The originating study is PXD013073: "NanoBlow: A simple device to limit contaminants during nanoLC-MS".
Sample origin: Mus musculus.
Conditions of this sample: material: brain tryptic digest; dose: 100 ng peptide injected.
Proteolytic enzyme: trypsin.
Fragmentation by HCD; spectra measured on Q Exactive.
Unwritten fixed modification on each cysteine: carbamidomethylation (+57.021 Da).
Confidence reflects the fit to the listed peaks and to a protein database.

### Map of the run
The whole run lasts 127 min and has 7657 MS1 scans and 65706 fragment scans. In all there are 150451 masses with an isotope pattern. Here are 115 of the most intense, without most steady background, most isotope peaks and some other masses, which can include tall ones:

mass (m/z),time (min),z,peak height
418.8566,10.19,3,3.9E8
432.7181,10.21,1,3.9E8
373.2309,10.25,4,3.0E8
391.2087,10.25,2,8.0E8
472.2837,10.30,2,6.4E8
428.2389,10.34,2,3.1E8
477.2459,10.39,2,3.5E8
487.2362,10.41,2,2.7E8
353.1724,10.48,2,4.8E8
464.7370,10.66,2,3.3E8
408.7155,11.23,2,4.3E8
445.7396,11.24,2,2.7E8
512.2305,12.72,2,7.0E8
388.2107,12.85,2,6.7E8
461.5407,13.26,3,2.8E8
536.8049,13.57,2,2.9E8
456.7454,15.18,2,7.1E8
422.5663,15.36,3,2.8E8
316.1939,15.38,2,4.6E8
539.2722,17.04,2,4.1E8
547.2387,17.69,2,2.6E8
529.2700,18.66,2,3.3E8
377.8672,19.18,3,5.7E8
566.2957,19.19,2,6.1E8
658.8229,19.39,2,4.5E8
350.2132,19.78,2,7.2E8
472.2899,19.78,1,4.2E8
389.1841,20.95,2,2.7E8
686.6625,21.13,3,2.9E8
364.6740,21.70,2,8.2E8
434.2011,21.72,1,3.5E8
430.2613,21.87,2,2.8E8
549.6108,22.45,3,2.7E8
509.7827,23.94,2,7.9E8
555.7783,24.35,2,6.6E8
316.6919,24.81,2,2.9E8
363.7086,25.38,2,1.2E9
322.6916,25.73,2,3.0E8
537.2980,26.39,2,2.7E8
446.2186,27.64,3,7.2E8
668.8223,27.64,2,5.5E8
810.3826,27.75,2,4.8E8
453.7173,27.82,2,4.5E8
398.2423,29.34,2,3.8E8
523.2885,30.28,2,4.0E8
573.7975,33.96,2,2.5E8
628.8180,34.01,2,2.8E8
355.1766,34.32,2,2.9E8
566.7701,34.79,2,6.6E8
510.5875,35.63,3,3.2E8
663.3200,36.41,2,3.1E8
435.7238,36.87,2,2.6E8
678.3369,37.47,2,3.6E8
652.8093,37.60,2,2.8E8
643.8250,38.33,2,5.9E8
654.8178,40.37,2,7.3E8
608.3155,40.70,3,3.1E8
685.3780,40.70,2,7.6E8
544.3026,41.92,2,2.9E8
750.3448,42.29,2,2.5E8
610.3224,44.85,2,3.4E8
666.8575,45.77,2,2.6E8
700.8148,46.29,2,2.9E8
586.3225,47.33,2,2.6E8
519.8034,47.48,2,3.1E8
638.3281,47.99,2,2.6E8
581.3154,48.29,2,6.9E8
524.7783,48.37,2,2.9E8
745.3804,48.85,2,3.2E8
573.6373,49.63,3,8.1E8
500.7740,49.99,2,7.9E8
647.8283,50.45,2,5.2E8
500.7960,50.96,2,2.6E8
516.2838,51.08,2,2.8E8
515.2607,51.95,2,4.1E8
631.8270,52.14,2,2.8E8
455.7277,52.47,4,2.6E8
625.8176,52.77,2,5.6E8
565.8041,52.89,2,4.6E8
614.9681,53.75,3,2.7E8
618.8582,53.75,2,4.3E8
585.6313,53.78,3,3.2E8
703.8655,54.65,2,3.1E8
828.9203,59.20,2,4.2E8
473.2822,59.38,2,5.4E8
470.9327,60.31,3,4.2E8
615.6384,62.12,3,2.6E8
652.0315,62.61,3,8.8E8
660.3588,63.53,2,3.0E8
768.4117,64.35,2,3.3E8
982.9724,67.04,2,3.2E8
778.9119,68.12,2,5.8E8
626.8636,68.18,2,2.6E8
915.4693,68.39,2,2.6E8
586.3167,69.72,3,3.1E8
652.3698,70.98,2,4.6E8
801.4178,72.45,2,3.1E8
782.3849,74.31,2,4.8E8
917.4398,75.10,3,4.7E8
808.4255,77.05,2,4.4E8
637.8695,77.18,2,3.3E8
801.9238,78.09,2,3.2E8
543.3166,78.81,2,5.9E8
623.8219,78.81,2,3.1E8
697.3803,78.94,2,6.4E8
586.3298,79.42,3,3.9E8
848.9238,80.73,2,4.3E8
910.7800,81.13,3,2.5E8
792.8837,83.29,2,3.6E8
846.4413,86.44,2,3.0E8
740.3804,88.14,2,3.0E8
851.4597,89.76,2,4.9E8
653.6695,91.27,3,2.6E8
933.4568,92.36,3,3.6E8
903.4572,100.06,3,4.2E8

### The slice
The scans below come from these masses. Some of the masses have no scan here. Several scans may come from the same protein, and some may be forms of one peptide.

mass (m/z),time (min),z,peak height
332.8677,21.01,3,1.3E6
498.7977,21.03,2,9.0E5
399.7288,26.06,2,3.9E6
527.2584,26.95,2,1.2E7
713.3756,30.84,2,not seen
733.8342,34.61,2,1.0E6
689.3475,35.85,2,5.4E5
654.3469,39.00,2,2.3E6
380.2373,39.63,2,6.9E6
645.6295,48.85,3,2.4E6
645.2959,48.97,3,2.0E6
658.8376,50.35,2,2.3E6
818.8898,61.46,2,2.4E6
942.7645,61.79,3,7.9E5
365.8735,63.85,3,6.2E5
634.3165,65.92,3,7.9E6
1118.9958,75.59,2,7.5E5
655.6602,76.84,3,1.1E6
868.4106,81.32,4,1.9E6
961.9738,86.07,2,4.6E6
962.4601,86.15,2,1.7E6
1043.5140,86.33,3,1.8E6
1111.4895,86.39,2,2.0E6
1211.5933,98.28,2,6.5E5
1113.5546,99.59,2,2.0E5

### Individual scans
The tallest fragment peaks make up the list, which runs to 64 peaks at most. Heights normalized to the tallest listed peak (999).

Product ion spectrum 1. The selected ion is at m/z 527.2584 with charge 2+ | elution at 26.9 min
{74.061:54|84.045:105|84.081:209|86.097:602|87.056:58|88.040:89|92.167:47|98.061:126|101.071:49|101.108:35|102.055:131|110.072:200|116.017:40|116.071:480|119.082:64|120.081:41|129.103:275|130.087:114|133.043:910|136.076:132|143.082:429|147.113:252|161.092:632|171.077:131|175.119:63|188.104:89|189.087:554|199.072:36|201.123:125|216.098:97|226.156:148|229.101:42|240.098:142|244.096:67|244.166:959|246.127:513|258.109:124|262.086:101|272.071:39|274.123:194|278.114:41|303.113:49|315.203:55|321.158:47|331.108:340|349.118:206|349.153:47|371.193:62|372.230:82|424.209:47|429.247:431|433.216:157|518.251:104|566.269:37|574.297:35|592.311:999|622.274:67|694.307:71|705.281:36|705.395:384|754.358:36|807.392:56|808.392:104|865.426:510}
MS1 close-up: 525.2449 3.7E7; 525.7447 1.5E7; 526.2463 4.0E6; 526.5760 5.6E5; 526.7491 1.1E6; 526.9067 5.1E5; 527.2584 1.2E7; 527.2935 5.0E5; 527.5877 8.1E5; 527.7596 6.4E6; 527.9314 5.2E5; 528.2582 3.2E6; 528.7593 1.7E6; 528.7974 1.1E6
Likeliest peptide: STCIYGGAPK (secure)
Source protein: Probable ATP-dependent RNA helicase DDX5 (Ddx5, Q61656) (or a close relative)
Ions assigned: 592.311 -> y6; 244.166 -> y2; 133.043 -> immonium C(cam); 161.092 -> a2; 86.097 -> immonium L/I; 189.087 -> b2; 246.127 -> internal CI-CO; 865.426 -> y8; 429.247 -> y5; 705.395 -> y7; 331.108 -> b3-H2O; 129.103 -> y1-H2O; 147.113 -> y1; 84.081 -> immonium K-NH3; 349.118 -> b3; 274.123 -> internal CI; 433.216 -> y8^2; 226.156 -> y2-H2O; 136.076 -> immonium Y; 171.077 -> b2-H2O; 130.087 -> y1-NH3; 518.251 -> parent-H2O^2; 262.086 -> internal TC; 315.203 -> y3; 74.061 -> immonium T; 349.153 -> internal YGGA; 278.114 -> internal YGG; 101.108 -> immonium K

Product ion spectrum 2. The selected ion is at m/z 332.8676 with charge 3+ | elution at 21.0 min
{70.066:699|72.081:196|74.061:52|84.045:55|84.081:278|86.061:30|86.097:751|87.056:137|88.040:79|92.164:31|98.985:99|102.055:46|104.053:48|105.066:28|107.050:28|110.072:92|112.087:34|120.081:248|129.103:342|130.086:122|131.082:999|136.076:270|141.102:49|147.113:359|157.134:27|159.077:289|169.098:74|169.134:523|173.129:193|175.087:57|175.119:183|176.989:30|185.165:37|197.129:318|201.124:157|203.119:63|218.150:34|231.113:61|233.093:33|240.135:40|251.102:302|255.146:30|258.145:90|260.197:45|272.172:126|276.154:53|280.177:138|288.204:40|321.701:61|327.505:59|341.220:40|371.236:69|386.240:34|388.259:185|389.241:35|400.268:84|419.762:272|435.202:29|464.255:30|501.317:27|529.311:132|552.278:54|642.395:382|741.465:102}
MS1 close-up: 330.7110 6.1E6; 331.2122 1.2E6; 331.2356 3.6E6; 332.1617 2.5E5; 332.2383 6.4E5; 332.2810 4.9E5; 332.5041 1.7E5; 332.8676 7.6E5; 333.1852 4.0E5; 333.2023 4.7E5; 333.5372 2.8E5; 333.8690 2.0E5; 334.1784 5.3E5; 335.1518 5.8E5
Likeliest peptide: SAPVIEKPR (secure)
Source protein: WAS/WASL-interacting protein family member 2 (Wipf2, Q6PEV3)
Ions assigned: 131.082 -> a2; 86.097 -> immonium L/I; 70.066 -> immonium P; 169.134 -> internal PV-CO; 642.395 -> y5; 197.129 -> internal PV; 159.077 -> b2; 84.081 -> immonium K-NH3; 419.762 -> y7^2; 72.081 -> immonium V; 175.119 -> y1; 280.177 -> y7^3; 529.311 -> y4; 272.172 -> y2; 741.465 -> y6; 258.145 -> internal EK; 400.268 -> y3; 169.098 -> internal AP; 371.236 -> y6^2; 321.701 -> y5^2; 84.045 -> immonium E-H2O; 141.102 -> internal AP-CO; 102.055 -> immonium E; 240.135 -> internal EK-H2O; 112.087 -> immonium R-NH3; 255.146 -> y2-NH3

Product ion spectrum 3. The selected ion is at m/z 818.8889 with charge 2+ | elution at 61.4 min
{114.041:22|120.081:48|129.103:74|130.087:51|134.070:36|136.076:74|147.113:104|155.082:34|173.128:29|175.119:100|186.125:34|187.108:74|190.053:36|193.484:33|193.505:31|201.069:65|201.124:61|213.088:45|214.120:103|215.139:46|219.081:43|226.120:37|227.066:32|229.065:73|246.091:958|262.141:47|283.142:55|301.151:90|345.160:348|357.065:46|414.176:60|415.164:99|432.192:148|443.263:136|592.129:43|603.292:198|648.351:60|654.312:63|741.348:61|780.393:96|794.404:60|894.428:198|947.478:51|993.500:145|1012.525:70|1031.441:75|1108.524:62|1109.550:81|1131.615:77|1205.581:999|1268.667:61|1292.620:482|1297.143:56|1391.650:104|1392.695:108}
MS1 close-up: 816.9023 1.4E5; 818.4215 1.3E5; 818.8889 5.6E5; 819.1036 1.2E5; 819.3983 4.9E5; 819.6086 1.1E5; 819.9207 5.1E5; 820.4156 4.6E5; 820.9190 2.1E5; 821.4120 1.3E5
Likeliest peptide: MNVSPDVNYEELAR (secure)
Source protein: 26S proteasome regulatory subunit 6A (Psmc3, O88685)
Ions assigned: 1205.581 -> y10; 246.091 -> b2; 1292.620 -> y11; 345.160 -> b3; 603.292 -> y10^2; 894.428 -> y7; 432.192 -> b4; 993.500 -> y8; 214.120 -> internal NV; 175.119 -> y1; 415.164 -> b4-NH3; 780.393 -> y6; 301.151 -> internal NVS; 136.076 -> immonium Y; 187.108 -> internal VS; 229.065 -> b2-NH3; 1108.524 -> y9; 283.142 -> internal NVS-H2O; 213.088 -> internal PD; 186.125 -> internal NV-CO

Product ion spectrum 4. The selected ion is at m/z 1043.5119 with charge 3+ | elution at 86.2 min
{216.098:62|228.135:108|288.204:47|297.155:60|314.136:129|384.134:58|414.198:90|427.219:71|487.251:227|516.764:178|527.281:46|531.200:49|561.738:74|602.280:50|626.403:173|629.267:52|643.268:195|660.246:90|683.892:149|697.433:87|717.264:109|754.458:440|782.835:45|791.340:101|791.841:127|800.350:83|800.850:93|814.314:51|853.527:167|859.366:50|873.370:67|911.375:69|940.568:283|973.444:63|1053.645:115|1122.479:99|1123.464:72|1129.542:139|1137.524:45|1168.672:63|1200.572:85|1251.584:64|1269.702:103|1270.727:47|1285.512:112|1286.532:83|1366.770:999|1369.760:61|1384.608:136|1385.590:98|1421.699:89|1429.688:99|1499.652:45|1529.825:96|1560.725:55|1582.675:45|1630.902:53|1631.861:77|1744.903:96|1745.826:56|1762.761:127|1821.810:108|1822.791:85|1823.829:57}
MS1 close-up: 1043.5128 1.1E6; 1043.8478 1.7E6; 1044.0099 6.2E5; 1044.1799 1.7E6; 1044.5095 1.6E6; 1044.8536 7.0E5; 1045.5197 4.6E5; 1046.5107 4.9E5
Likeliest peptide: MDHFEGPPPNYVNTYPTDLSVGAGPAILR (secure)
Source protein: DmX-like protein 2 (Dmxl2, Q8BPN8)
Ions assigned: 1366.770 -> y14; 754.458 -> y8; 940.568 -> y10; 643.268 -> b11^2; 626.403 -> y6; 853.527 -> y9; 683.892 -> y14^2; 1384.608 -> b12; 314.136 -> internal PTD; 791.841 -> b14-NH3^2; 1762.761 -> b15; 1053.645 -> y11; 1285.512 -> b11; 717.264 -> b6; 1269.702 -> y13; 791.340 -> b14-H2O^2; 1122.479 -> b10; 1529.825 -> y15; 1744.903 -> y17; 800.850 -> b14^2 isotope; 660.246 -> b5; 697.433 -> y7; 800.350 -> b14^2; 561.738 -> b10^2; 427.219 -> internal PTDL; 911.375 -> b8; 873.370 -> b15-NH3^2; 1168.672 -> y12; 216.098 -> internal NT; 297.155 -> internal AGPA; 384.134 -> b3; 1630.902 -> y16; 814.314 -> b7; 531.200 -> b4; 288.204 -> y2; 1582.675 -> b14-NH3
Apparently also in the isolation window: NIADLMTQAGVEELDPENK [z=2] - 228.135 -> b2; 414.198 -> b4; 487.251 -> y4; 527.281 -> b5; 602.280 -> y5; 973.444 -> y8; 1129.542 -> y10; 1200.572 -> y11; 1429.688 -> y13; 1560.725 -> y14

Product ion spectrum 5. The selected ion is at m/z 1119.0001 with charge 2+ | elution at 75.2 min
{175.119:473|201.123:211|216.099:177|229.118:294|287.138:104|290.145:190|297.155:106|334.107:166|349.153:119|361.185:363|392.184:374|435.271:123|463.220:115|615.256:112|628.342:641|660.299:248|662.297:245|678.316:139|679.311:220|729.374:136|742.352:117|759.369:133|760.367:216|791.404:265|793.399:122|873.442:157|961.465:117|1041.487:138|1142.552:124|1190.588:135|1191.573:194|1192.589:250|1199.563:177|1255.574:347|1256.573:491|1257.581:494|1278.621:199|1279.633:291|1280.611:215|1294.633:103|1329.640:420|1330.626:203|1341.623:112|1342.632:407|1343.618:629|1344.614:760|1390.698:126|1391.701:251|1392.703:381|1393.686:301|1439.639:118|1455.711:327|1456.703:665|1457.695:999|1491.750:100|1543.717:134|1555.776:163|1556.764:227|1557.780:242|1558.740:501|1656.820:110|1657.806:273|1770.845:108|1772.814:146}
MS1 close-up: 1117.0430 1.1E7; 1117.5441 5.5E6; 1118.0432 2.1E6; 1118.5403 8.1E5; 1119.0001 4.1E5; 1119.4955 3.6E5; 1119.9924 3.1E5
Likeliest peptide: DMGEM[+15.9949]VTQGQTDAQYMFLR (uncertain); alternatively DM[+15.9949]GEMVTQGQTDAQYMFLR (outside chance)
Same sequence; the site is what is uncertain.
Source protein: Spectrin beta chain, non-erythrocytic 1 (Sptbn1, Q62261)
Ions assigned for the first candidate: 1457.695 -> y12; 1558.740 -> y13; 1257.581 -> y10-NH3 2nd isotope; 1256.573 -> y10-NH3 isotope; 175.119 -> y1; 1329.640 -> y11; 1255.574 -> y10-NH3; 1657.806 -> y14; 729.374 -> y5; 435.271 -> y3

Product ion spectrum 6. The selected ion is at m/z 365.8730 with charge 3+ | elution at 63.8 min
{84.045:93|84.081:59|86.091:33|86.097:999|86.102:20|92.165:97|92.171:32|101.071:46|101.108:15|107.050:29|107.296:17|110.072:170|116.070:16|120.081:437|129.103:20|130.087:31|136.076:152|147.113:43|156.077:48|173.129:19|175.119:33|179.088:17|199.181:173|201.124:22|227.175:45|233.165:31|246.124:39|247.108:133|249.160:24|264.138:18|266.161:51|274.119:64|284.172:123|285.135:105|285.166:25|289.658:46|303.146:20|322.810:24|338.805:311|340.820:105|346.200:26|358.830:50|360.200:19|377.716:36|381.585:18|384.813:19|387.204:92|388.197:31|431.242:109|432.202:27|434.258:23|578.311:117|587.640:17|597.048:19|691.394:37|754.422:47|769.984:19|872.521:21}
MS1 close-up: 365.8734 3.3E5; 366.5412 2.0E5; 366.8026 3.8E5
Likeliest peptide: QYLLFFHK (secure)
Source protein: Calcium uniporter protein, mitochondrial (Mcu, Q3UMR5)
Ions assigned: 86.097 -> immonium L/I; 120.081 -> immonium F; 199.181 -> internal LL-CO; 110.072 -> immonium H; 136.076 -> immonium Y; 284.172 -> y2; 578.311 -> y4; 431.242 -> y3; 285.135 -> internal FH; 84.045 -> immonium Q-NH3; 387.204 -> b3-H2O; 274.119 -> b2-H2O; 84.081 -> immonium K-NH3; 266.161 -> y2-H2O; 289.658 -> y4^2; 101.071 -> a1; 227.175 -> internal LL; 147.113 -> y1; 691.394 -> y5; 130.087 -> y1-NH3; 432.202 -> internal FFH; 346.200 -> y5^2; 129.103 -> y1-H2O; 360.200 -> parent-NH3^3; 264.138 -> a2; 101.108 -> immonium K

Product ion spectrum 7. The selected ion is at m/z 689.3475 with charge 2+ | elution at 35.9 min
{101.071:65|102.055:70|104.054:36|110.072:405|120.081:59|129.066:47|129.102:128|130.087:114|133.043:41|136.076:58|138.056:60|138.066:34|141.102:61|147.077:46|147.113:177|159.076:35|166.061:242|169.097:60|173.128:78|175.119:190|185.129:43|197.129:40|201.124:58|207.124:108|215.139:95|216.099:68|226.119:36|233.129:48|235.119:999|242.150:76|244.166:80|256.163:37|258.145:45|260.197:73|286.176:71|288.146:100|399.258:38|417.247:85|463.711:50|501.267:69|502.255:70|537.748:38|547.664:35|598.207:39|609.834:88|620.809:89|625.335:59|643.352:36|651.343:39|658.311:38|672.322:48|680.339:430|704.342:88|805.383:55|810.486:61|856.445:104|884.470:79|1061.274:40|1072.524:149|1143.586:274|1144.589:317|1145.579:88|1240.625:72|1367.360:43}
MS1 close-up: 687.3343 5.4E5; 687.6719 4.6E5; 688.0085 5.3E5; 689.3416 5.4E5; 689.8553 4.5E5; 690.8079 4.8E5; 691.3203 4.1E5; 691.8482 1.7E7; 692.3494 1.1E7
Likeliest peptide: HPASEPNLDLER (secure)
Source protein: Microtubule-actin cross-linking factor 1, isoforms 1/2/3/4 (Macf1, Q9QXZ0)
Ions assigned: 235.119 -> b2; 680.339 -> parent-H2O^2; 110.072 -> immonium H; 1144.589 -> y10 isotope; 1143.586 -> y10; 175.119 -> y1; 1072.524 -> y9; 207.124 -> a2; 856.445 -> y7; 288.146 -> b3-H2O; 620.809 -> y11^2; 417.247 -> y3; 1240.625 -> y11; 102.055 -> immonium E; 141.102 -> internal PA-CO; 169.097 -> internal PA; 159.076 -> internal AS

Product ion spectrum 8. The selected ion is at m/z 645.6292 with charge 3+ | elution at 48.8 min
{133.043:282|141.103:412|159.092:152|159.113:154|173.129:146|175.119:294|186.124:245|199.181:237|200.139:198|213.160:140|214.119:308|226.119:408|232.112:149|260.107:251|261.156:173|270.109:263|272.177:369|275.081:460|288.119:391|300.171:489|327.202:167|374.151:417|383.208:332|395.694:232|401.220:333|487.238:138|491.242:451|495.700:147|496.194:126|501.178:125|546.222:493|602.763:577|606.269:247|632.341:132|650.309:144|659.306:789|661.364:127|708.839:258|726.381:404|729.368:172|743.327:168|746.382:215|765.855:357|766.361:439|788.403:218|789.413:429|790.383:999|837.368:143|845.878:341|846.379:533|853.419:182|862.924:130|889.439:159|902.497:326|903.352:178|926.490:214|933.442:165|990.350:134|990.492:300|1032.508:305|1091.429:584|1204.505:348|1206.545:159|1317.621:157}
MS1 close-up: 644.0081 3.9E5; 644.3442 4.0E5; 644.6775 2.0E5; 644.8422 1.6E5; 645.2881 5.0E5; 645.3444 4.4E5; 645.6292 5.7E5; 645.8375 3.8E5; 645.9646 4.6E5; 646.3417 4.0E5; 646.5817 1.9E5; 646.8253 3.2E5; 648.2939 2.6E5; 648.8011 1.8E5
Likeliest peptide: GSVCNVLLTSCHDGVCR picked at isotope +1 (favoured); alternatively GSVCN[+0.9840]VLLTSCHDGVCR (outside chance)
The 1 Da shift has two readings: isotope or deamidation.
Source protein: DmX-like protein 2 (Dmxl2, Q8BPN8)
Ions assigned for the first candidate: 659.306 -> y11^2; 1091.429 -> y9; 602.763 -> y10^2; 846.379 -> y14^2 isotope; 546.222 -> y9^2; 491.242 -> y4; 766.361 -> y13^2 isotope; 374.151 -> internal VCN; 226.119 -> b3-H2O; 765.855 -> y13^2; 1204.505 -> y10; 845.878 -> y14^2; 175.119 -> y1; 133.043 -> immonium C(cam); 708.839 -> y12^2; 606.269 -> y5; 926.490 -> b9-H2O; 903.352 -> y7; 743.327 -> y6; 327.202 -> internal NVL; 1317.621 -> y11; 495.700 -> y8^2; 650.309 -> y11-H2O^2; 837.368 -> y14-NH3^2; 487.238 -> internal CNVL; 501.178 -> b5-NH3

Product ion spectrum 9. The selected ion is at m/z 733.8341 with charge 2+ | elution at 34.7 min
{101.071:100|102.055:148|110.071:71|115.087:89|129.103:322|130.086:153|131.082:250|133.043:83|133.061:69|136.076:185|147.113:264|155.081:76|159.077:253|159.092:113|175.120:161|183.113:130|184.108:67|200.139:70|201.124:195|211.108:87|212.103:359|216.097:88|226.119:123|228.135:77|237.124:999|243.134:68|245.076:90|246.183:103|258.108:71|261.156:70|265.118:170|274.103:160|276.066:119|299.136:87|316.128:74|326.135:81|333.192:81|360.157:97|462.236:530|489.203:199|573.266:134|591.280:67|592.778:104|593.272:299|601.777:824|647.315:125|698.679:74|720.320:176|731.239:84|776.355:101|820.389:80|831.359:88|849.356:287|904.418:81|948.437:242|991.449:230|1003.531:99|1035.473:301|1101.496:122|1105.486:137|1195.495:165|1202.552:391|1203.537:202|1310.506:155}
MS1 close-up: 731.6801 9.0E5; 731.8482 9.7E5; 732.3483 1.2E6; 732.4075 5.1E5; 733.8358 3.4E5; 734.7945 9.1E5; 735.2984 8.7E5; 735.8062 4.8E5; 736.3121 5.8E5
Likeliest peptide: TYPNSQEAENWK (secure)
Source protein: Microtubule-actin cross-linking factor 1, isoforms 1/2/3/4 (Macf1, Q9QXZ0)
Ions assigned: 237.124 -> a2; 601.777 -> y10^2; 1202.552 -> y10; 129.103 -> y1-H2O; 147.113 -> y1; 991.449 -> y8; 136.076 -> immonium Y; 265.118 -> b2; 130.086 -> y1-NH3; 102.055 -> immonium E; 1105.486 -> y9; 647.315 -> y5; 159.092 -> immonium W; 776.355 -> y6; 101.071 -> immonium Q; 299.136 -> internal PNS; 333.192 -> y2; 904.418 -> y7

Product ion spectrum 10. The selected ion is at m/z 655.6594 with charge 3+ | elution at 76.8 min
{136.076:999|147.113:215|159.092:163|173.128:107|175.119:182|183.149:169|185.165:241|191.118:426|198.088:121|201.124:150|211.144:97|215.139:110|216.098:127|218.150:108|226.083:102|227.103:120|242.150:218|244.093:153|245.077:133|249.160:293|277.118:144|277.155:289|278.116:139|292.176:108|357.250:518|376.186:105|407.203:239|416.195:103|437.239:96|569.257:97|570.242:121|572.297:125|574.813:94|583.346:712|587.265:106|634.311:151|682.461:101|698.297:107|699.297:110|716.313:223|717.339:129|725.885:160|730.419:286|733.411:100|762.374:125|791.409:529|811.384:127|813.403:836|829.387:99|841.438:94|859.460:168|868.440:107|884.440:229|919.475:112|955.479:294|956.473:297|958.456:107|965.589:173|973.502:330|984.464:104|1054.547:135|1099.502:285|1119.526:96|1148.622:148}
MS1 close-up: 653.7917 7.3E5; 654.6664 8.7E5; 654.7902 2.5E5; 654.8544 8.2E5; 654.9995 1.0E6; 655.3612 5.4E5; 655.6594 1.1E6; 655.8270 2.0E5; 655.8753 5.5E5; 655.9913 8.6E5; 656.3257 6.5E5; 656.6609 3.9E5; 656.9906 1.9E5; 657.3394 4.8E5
Likeliest peptide: QETEVELYNEFPEPIK (secure)
Source protein: Ras-related protein Rab-7a (Rab7a, P51150)
Ions assigned: 136.076 -> immonium Y; 583.346 -> y5; 357.250 -> y3; 973.502 -> y8; 956.473 -> y8-NH3; 955.479 -> y8-H2O; 730.419 -> y6; 716.313 -> b6; 147.113 -> y1; 859.460 -> y7; 811.384 -> b7-H2O; 570.242 -> b5-NH3; 699.297 -> b6-NH3; 292.176 -> y5^2; 698.297 -> b6-H2O; 587.265 -> b5; 829.387 -> b7; 569.257 -> b5-H2O; 1119.526 -> y9-NH3; 437.239 -> internal PEPI; 841.438 -> y7-H2O

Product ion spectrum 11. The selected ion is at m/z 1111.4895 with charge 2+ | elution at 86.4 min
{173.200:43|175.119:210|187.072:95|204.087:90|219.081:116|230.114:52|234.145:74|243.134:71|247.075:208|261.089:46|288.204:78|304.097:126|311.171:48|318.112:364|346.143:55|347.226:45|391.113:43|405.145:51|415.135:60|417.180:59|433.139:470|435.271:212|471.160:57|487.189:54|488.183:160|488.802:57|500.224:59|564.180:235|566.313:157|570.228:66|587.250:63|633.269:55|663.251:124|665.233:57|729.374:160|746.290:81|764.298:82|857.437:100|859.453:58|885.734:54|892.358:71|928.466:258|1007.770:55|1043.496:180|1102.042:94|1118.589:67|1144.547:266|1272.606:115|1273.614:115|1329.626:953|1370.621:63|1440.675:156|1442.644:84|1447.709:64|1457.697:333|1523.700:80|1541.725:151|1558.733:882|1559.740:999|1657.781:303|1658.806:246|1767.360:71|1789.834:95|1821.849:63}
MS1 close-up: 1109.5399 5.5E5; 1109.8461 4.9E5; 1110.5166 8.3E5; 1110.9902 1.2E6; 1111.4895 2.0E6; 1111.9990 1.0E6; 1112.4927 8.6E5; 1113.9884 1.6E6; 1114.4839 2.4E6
Likeliest peptide: DMGEMVTQGQTDAQYMFLR picked at isotope +1 (probable)
Source protein: Spectrin beta chain, non-erythrocytic 1 (Sptbn1, Q62261)
Ions assigned: 1559.740 -> y13 isotope; 1329.626 -> y11; 1558.733 -> y13; 433.139 -> b4; 318.112 -> internal MGE; 1457.697 -> y12; 1657.781 -> y14; 1144.547 -> y9; 928.466 -> y7; 564.180 -> b5; 435.271 -> y3; 175.119 -> y1; 247.075 -> b2; 1043.496 -> y8; 729.374 -> y5; 566.313 -> y4; 1440.675 -> y12-NH3; 1541.725 -> y13-NH3; 304.097 -> b3; 663.251 -> b6; 219.081 -> a2; 1273.614 -> y10 isotope; 1272.606 -> y10; 857.437 -> y6; 187.072 -> internal GE; 764.298 -> b7; 746.290 -> b7-H2O; 288.204 -> y2; 892.358 -> b8; 415.135 -> b4-H2O; 417.180 -> internal GEMV; 230.114 -> internal TQ; 405.145 -> a4; 261.089 -> internal EM

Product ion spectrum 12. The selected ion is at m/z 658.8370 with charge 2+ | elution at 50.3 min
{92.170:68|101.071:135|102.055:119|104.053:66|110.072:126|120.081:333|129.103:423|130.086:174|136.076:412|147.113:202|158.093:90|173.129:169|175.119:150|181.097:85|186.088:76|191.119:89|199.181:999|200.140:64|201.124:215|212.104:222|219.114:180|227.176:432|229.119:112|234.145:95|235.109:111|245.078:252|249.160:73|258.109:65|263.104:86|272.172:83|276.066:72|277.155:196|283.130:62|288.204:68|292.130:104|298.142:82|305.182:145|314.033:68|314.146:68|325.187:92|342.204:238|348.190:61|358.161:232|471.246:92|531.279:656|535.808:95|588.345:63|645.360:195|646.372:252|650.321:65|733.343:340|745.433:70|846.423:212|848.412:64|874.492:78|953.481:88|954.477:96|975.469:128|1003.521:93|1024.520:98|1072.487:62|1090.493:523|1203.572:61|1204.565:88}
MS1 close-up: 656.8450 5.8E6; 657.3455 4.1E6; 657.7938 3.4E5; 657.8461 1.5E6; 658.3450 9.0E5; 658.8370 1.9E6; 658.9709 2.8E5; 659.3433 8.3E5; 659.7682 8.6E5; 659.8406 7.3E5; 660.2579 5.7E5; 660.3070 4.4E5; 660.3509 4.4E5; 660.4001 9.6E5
Likeliest peptide: LLDELSDPEASK (secure)
Source protein: DmX-like protein 2 (Dmxl2, Q8BPN8)
Ions assigned: 199.181 -> a2; 531.279 -> y5; 1090.493 -> y10; 227.176 -> b2; 129.103 -> y1-H2O; 733.343 -> y7; 245.078 -> internal DE; 342.204 -> b3; 358.161 -> internal LDE; 201.124 -> internal LS; 846.423 -> y8; 147.113 -> y1; 130.086 -> y1-NH3; 173.129 -> internal LS-CO; 305.182 -> y3; 975.469 -> y9; 102.055 -> immonium E; 229.119 -> internal LD; 234.145 -> y2; 471.246 -> b4; 298.142 -> internal PEA; 650.321 -> parent-NH3^2; 1072.487 -> y10-H2O; 1203.572 -> y11

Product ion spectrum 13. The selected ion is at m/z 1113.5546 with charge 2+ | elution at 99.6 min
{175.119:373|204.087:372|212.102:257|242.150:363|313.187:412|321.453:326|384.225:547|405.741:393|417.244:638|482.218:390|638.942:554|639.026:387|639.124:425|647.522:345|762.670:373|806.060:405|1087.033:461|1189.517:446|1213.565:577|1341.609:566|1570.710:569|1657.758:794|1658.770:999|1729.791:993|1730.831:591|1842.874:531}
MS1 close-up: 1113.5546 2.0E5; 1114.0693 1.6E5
Likeliest peptide: LQAALASTQ[+0.9840]QFQQMFDELR (favoured); alternatively LQAALASTQQ[+0.9840]FQQMFDELR (outside chance); alternatively LQAALASTQQFQQMFDELR picked at isotope +1 (outside chance)
Source protein: Microtubule-actin cross-linking factor 1, isoforms 1/2/3/4 (Macf1, Q9QXZ0), if the peptide is right
Ions assigned for the first candidate: 1729.791 -> y14; 417.244 -> y3; 1213.565 -> y9; 384.225 -> b4; 1842.874 -> y15; 313.187 -> b3; 175.119 -> y1; 242.150 -> b2

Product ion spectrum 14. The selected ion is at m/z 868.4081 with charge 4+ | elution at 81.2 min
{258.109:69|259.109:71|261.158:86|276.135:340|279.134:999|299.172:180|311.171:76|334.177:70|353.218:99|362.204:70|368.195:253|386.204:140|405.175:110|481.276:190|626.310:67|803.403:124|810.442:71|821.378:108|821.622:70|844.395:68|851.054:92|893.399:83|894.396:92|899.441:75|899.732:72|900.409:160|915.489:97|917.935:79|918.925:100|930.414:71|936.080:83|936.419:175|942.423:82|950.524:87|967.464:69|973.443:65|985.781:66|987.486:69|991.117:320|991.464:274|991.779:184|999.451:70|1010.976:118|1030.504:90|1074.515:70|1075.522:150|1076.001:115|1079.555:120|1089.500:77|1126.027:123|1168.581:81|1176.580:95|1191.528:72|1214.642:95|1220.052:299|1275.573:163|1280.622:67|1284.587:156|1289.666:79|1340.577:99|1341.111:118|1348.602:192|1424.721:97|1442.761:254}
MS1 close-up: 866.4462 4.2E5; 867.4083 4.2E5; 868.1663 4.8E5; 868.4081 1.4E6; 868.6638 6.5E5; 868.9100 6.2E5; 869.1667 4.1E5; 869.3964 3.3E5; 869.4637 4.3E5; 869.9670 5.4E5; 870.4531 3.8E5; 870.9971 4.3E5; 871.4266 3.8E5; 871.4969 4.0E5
Likeliest peptide: GLQSIFQEQGMTESVHTWQDHGYLATYTNK picked at isotope +1 (uncertain); alternatively GLQSIFQ[+0.9840]EQGMTESVHTWQDHGYLATYTNK (outside chance); alternatively GLQSIFQEQ[+0.9840]GMTESVHTWQDHGYLATYTNK (outside chance)
Source protein: Spermine synthase (Sms, P97355)
Ions assigned for the first candidate: 991.117 -> y25^3; 1220.052 -> y21^2; 368.195 -> b4-H2O; 1348.602 -> y23^2; 481.276 -> b5-H2O; 299.172 -> b3; 1275.573 -> y22-NH3^2; 1075.522 -> y18^2; 386.204 -> b4; 1126.027 -> y19^2; 1010.976 -> y17^2; 405.175 -> internal FQE; 1030.504 -> y9; 261.158 -> y2; 917.935 -> y15^2; 1191.528 -> y20^2; 810.442 -> y7; 334.177 -> internal GYL; 362.204 -> y3; 967.464 -> y16^2; 626.310 -> y5

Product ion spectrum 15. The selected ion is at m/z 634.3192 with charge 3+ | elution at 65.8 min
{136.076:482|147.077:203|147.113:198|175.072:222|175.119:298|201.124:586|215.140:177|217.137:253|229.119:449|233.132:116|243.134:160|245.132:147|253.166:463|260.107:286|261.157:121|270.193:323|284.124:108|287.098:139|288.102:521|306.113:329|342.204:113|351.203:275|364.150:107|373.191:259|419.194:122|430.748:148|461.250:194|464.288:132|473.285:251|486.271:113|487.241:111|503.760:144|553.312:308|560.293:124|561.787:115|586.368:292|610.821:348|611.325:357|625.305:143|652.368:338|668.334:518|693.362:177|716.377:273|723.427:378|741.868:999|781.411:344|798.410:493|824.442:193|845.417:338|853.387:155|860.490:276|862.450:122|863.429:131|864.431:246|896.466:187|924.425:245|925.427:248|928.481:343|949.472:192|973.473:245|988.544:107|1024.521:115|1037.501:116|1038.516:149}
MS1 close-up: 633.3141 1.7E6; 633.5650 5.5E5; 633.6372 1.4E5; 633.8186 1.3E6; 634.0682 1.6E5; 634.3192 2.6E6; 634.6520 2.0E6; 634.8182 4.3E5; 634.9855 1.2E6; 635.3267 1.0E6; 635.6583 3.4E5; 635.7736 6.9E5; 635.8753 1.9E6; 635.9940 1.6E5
Likeliest peptide: IRPGEYEQFESTIGFK (probable)
Ions assigned: 136.076 -> immonium Y; 253.166 -> b2-NH3; 781.411 -> y7; 928.481 -> y8; 845.417 -> b7; 652.368 -> y6; 270.193 -> b2; 553.312 -> b5; 175.119 -> b3-H2O^2; 351.203 -> y3; 716.377 -> b6; 973.473 -> b8; 147.113 -> y1; 464.288 -> y4; 487.241 -> b8^2; 284.124 -> internal PGE; 364.150 -> internal FES
Apparently also in the isolation window: SSMLFDTMQHHLALNR [z=3] - 175.072 -> b2; 306.113 -> b3; 419.194 -> b4; 473.285 -> y4; 586.368 -> y5; 723.427 -> y6; 860.490 -> y7; 988.544 -> y8

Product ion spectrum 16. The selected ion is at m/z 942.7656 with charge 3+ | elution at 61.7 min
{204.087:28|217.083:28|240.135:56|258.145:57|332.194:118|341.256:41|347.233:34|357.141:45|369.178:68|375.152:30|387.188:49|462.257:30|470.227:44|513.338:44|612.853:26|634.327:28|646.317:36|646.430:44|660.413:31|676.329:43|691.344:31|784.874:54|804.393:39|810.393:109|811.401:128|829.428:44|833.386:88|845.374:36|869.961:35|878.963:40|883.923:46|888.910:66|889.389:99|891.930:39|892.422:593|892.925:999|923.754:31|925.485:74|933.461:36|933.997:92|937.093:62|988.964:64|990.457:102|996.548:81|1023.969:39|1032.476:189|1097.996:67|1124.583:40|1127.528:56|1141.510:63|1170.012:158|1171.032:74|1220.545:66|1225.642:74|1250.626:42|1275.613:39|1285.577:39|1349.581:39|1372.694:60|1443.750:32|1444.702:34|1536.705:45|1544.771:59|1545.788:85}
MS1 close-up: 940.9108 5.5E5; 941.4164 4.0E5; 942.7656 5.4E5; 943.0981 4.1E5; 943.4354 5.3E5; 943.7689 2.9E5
Likeliest peptide: LGSETGSMSSISSAEQFHWQTQDGQK (secure)
Source protein: Catenin delta 2 (Ctnnd2, E9QKH8)
Ions assigned: 1032.476 -> y18^2; 1170.012 -> y21^2; 332.194 -> y3; 990.457 -> y8; 369.178 -> b4-H2O; 1097.996 -> y19^2; 1220.545 -> y22^2; 888.910 -> y15^2; 988.964 -> y17^2; 1141.510 -> y20^2; 937.093 -> parent-NH3^3; 258.145 -> b3; 1127.528 -> y9; 240.135 -> b3-H2O; 387.188 -> b4; 470.227 -> b5-H2O; 676.329 -> y6; 1023.969 -> y18-NH3^2; 804.393 -> y7; 845.374 -> y14^2; 375.152 -> internal GSET
Apparently also in the isolation window: KVITAFNDGLNHLDSLK [z=2] - 341.256 -> b3; 462.257 -> y4; 513.338 -> b5; 660.413 -> b6; 996.548 -> y9; 1372.694 -> y12; 1544.771 -> y14

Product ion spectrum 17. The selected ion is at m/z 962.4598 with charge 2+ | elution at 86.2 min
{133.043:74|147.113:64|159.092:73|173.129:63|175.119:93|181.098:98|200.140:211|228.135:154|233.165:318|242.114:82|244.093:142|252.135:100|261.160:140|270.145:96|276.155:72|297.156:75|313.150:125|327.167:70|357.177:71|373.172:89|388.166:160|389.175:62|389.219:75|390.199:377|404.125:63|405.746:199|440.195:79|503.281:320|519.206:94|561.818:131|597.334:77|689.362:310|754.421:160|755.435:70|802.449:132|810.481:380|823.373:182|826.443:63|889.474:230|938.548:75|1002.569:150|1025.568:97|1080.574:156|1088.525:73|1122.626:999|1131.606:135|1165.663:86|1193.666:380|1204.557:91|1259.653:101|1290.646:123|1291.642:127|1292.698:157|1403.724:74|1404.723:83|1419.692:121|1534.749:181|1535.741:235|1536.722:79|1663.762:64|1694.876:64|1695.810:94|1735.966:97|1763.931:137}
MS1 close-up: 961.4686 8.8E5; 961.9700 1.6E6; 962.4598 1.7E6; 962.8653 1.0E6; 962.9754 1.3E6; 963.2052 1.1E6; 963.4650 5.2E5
Likeliest peptide: FLQDCQELSLWINEK picked at isotope +1 (uncertain); alternatively FLQ[+0.9840]DCQELSLWINEK (outside chance)
The 1 Da shift has two readings: isotope or deamidation.
Source protein: Spectrin beta chain, non-erythrocytic 1 (Sptbn1, Q62261), if the peptide is right
Ions assigned for the first candidate: 390.199 -> y3; 503.281 -> y4; 233.165 -> a2; 689.362 -> y5; 889.474 -> y7; 823.373 -> y13-NH3^2; 1002.569 -> y8; 261.160 -> b2; 1131.606 -> y9; 802.449 -> y6; 1419.692 -> y11; 1259.653 -> y10; 373.172 -> y3-NH3; 389.219 -> b3; 133.043 -> immonium C(cam); 159.092 -> immonium W; 276.155 -> y2; 357.177 -> internal LQD; 147.113 -> y1; 404.125 -> internal QDC

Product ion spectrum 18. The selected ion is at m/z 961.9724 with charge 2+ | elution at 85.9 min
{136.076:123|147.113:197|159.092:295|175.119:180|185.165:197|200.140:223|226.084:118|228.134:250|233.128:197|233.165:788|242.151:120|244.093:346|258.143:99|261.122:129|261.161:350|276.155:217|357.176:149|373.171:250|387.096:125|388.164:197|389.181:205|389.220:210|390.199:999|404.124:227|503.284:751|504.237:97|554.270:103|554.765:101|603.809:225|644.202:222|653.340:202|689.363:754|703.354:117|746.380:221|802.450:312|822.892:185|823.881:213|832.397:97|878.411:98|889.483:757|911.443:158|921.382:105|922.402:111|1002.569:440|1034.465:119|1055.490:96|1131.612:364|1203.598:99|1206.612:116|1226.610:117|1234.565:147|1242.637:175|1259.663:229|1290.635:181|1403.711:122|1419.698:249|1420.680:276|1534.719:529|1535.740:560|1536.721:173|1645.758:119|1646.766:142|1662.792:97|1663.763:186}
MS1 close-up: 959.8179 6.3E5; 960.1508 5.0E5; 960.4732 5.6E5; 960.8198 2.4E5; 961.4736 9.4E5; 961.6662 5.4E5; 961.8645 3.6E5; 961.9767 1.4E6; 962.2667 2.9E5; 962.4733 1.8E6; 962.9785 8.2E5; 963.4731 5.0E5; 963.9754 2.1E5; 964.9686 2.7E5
Likeliest peptide: FLQDCQELSLWINEK (secure)
Source protein: Spectrin beta chain, non-erythrocytic 1 (Sptbn1, Q62261)
Ions assigned: 390.199 -> y3; 233.165 -> a2; 889.483 -> y7; 689.363 -> y5; 503.284 -> y4; 1534.719 -> y12; 1002.569 -> y8; 1131.612 -> y9; 261.161 -> b2; 244.093 -> internal QD; 802.450 -> y6; 159.092 -> immonium W; 1420.680 -> b11; 373.171 -> y3-NH3; 228.134 -> internal IN; 1419.698 -> y11; 1259.663 -> y10; 404.124 -> internal QDC; 200.140 -> internal IN-CO; 276.155 -> y2; 389.220 -> b3; 147.113 -> y1; 822.892 -> y13-H2O^2; 1242.637 -> y10-NH3; 357.176 -> internal LQD; 1234.565 -> b10; 1646.766 -> y13-NH3 isotope; 242.151 -> internal LQ; 1034.465 -> b8; 1645.758 -> y13-NH3; 921.382 -> b7; 258.143 -> y2-H2O; 504.237 -> b4; 1662.792 -> y13

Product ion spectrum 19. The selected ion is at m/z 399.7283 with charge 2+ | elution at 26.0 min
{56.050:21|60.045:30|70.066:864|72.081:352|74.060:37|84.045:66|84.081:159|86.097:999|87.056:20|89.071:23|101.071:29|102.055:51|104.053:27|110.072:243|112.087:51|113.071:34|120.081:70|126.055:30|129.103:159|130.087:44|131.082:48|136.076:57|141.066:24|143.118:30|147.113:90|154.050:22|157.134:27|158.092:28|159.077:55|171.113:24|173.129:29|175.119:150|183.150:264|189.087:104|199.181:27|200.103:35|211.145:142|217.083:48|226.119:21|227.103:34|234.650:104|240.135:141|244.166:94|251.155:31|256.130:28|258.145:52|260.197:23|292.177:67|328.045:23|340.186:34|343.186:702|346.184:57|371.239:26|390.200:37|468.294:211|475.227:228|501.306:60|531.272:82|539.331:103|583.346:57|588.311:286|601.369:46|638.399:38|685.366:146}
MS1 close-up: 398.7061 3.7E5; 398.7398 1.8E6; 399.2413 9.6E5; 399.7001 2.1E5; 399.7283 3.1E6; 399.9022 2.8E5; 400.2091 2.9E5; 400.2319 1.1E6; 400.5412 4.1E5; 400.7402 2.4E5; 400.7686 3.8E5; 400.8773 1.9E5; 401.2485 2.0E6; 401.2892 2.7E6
Likeliest peptide: LPLENGR (secure)
Source protein: Glycerol-3-phosphate phosphatase (Pgp, Q8CHP8)
Ions assigned: 86.097 -> immonium L/I; 70.066 -> immonium P; 343.186 -> y6^2; 588.311 -> y5; 183.150 -> a2; 475.227 -> y4; 175.119 -> y1; 685.366 -> y6; 211.145 -> b2; 84.045 -> immonium E-H2O; 346.184 -> y3; 102.055 -> immonium E; 112.087 -> immonium R-NH3; 340.186 -> internal PLE; 158.092 -> y1-NH3; 87.056 -> immonium N

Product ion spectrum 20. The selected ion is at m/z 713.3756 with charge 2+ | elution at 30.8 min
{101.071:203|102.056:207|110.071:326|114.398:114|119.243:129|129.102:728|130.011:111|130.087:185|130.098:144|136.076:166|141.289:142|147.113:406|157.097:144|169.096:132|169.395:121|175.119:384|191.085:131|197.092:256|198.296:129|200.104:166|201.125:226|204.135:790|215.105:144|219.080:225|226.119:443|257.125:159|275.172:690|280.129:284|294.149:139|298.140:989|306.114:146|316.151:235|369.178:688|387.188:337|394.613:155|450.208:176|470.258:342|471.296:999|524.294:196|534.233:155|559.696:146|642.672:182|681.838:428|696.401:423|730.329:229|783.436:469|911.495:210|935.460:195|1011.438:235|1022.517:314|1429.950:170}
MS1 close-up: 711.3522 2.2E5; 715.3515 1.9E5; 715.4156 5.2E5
Likeliest peptide: [+42.0106]-ATTAQQSPQPVAGK (secure)
Source protein: THUMP domain-containing protein 1 (Thumpd1, Q99J36)
Ions assigned: 471.296 -> y5; 298.140 -> b3-H2O; 204.135 -> y2; 129.102 -> y1-H2O; 275.172 -> y3; 369.178 -> b4-H2O; 783.436 -> y8; 226.119 -> internal PQ; 696.401 -> y7; 147.113 -> y1; 387.188 -> b4; 1022.517 -> y10-NH3; 197.092 -> b2-H2O; 316.151 -> b3; 730.329 -> b7; 911.495 -> y9; 101.071 -> immonium Q; 130.087 -> y1-NH3; 200.104 -> internal AQ; 257.125 -> internal QQ; 215.105 -> b2

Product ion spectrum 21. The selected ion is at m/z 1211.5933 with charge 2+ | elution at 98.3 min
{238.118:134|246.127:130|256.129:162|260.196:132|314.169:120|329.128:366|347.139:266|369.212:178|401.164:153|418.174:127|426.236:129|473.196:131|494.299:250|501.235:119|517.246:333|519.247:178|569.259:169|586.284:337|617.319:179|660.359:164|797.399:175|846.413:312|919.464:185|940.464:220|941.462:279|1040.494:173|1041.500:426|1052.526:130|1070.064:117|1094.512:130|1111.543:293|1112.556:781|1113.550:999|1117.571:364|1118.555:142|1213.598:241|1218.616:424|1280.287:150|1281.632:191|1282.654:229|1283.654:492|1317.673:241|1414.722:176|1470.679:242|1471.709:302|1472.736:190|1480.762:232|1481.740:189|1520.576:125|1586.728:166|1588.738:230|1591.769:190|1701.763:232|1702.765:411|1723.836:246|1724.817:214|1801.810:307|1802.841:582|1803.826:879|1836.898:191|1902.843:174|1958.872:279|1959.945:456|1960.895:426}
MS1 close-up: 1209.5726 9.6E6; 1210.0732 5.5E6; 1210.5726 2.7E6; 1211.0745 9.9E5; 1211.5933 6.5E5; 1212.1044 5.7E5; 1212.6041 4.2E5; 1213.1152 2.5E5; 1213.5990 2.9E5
Likeliest peptide: AEISNAIDQYVTGTIGEGEDLVK (probable)
Source protein: Bifunctional purine biosynthesis protein ATIC (Atic, Q9CWJ9)
Ions assigned: 1802.841 -> b18-NH3; 1218.616 -> y12; 1117.571 -> y11; 586.284 -> b6; 846.413 -> y8; 1111.543 -> y21^2; 1723.836 -> y16; 1317.673 -> y13; 1480.762 -> y14; 1836.898 -> y17; 1591.769 -> y15-NH3; 569.259 -> b6-NH3; 660.359 -> y6; 314.169 -> b3

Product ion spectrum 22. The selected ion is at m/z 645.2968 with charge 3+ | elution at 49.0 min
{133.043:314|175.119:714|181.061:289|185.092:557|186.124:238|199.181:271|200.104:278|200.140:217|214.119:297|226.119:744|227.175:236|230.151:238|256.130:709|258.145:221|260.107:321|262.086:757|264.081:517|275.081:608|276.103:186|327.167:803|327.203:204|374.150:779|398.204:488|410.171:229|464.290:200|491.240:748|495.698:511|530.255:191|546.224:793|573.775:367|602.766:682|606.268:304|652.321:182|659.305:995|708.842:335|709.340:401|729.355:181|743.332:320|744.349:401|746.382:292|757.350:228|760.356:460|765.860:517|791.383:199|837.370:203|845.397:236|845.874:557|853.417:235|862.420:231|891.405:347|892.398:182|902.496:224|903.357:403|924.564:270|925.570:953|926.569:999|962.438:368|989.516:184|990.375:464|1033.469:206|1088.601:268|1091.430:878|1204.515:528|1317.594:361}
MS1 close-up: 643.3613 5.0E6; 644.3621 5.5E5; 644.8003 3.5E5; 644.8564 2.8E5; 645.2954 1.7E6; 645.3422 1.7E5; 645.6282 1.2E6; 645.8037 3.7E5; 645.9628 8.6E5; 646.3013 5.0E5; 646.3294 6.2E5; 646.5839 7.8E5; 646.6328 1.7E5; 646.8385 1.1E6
Likeliest peptide: GSVCNVLLTSCHDGVCR (secure)
Source protein: DmX-like protein 2 (Dmxl2, Q8BPN8)
Ions assigned: 659.305 -> y11^2; 1091.430 -> y9; 546.224 -> y9^2; 374.150 -> internal VCN; 491.240 -> y4; 226.119 -> b3-H2O; 175.119 -> y1; 602.766 -> y10^2; 845.874 -> y14^2; 1204.515 -> y10; 765.860 -> y13^2; 495.698 -> y8^2; 990.375 -> y8; 903.357 -> y7; 709.340 -> y12^2 isotope; 1317.594 -> y11; 708.842 -> y12^2; 743.332 -> y6; 133.043 -> immonium C(cam); 606.268 -> y5; 757.350 -> y13-NH3^2; 327.203 -> internal NVL; 837.370 -> y14-NH3^2

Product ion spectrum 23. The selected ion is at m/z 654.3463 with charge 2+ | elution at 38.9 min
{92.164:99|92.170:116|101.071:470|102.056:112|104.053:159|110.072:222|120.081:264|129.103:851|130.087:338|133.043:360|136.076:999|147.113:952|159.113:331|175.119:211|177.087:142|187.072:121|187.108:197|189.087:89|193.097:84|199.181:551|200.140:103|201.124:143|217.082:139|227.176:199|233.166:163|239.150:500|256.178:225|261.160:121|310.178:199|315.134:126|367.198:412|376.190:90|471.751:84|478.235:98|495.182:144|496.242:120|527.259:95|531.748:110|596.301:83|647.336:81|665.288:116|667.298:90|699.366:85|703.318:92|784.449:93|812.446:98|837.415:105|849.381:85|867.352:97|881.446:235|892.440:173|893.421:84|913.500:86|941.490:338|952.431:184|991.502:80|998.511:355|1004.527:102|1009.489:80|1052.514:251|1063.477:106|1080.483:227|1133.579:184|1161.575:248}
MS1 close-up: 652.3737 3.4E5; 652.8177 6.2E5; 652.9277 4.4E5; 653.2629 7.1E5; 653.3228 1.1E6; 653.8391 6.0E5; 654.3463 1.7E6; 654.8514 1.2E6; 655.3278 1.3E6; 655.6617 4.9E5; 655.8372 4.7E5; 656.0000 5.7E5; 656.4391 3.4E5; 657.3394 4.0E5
Likeliest peptide: unknown

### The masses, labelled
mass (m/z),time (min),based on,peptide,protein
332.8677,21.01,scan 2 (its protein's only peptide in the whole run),SAPVIEKPR,Wipf2 (rests on one peptide)
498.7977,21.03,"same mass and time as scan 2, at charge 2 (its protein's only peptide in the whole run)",SAPVIEKPR,Wipf2 (rests on one peptide)
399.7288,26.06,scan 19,LPLENGR,Pgp
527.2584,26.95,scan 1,STCIYGGAPK,Ddx5 (or a close relative)
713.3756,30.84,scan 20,[+42.0106]-ATTAQQSPQPVAGK,Thumpd1
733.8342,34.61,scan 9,TYPNSQEAENWK,Macf1
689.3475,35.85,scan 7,HPASEPNLDLER,Macf1
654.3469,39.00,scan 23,no label,-
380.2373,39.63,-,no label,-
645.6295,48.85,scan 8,GSVCNVLLTSCHDGVCR picked at isotope +1 (uncertain),Dmxl2
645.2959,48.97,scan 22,GSVCNVLLTSCHDGVCR,Dmxl2
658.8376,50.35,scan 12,LLDELSDPEASK,Dmxl2
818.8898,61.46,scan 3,MNVSPDVNYEELAR,Psmc3
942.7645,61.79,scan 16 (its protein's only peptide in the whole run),LGSETGSMSSISSAEQFHWQTQDGQK,Ctnnd2 (rests on one peptide)
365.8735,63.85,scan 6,QYLLFFHK,Mcu
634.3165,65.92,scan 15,IRPGEYEQFESTIGFK,-
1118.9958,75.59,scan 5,DMGEM[+15.9949]VTQGQTDAQYMFLR (site uncertain),Sptbn1
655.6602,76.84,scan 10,QETEVELYNEFPEPIK,Rab7a
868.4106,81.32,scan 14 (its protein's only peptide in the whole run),GLQSIFQEQGMTESVHTWQDHGYLATYTNK picked at isotope +1 (modification uncertain),Sms (rests on one peptide)
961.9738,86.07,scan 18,FLQDCQELSLWINEK,Sptbn1
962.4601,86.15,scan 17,FLQDCQELSLWINEK picked at isotope +1 (only a guess),"Sptbn1, if the peptide is right"
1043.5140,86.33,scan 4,MDHFEGPPPNYVNTYPTDLSVGAGPAILR,Dmxl2
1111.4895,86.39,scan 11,DMGEMVTQGQTDAQYMFLR picked at isotope +1,Sptbn1
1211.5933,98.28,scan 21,AEISNAIDQYVTGTIGEGEDLVK,Atic
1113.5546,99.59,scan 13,LQAALASTQ[+0.9840]QFQQMFDELR (uncertain),"Macf1, if the peptide is right"

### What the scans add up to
- Scans 4, 8, 12 and 22: 3 peptides of DmX-like protein 2 (Dmxl2, Q8BPN8). These scans cover residues 250-266, 801-812 and 2557-2585 of its 3032 residues.
- Scans 5, 11 and 18: 2 peptides of Spectrin beta chain, non-erythrocytic 1 (Sptbn1, Q62261). These scans cover residues 1123-1141 and 1280-1294 of its 2363 residues. Scan 17 may belong here too.
- Scans 7 and 9: 2 peptides of Microtubule-actin cross-linking factor 1, isoforms 1/2/3/4 (Macf1, Q9QXZ0). These scans cover residues 1233-1244 and 4499-4510 of its 7354 residues. Scan 13 may belong here too.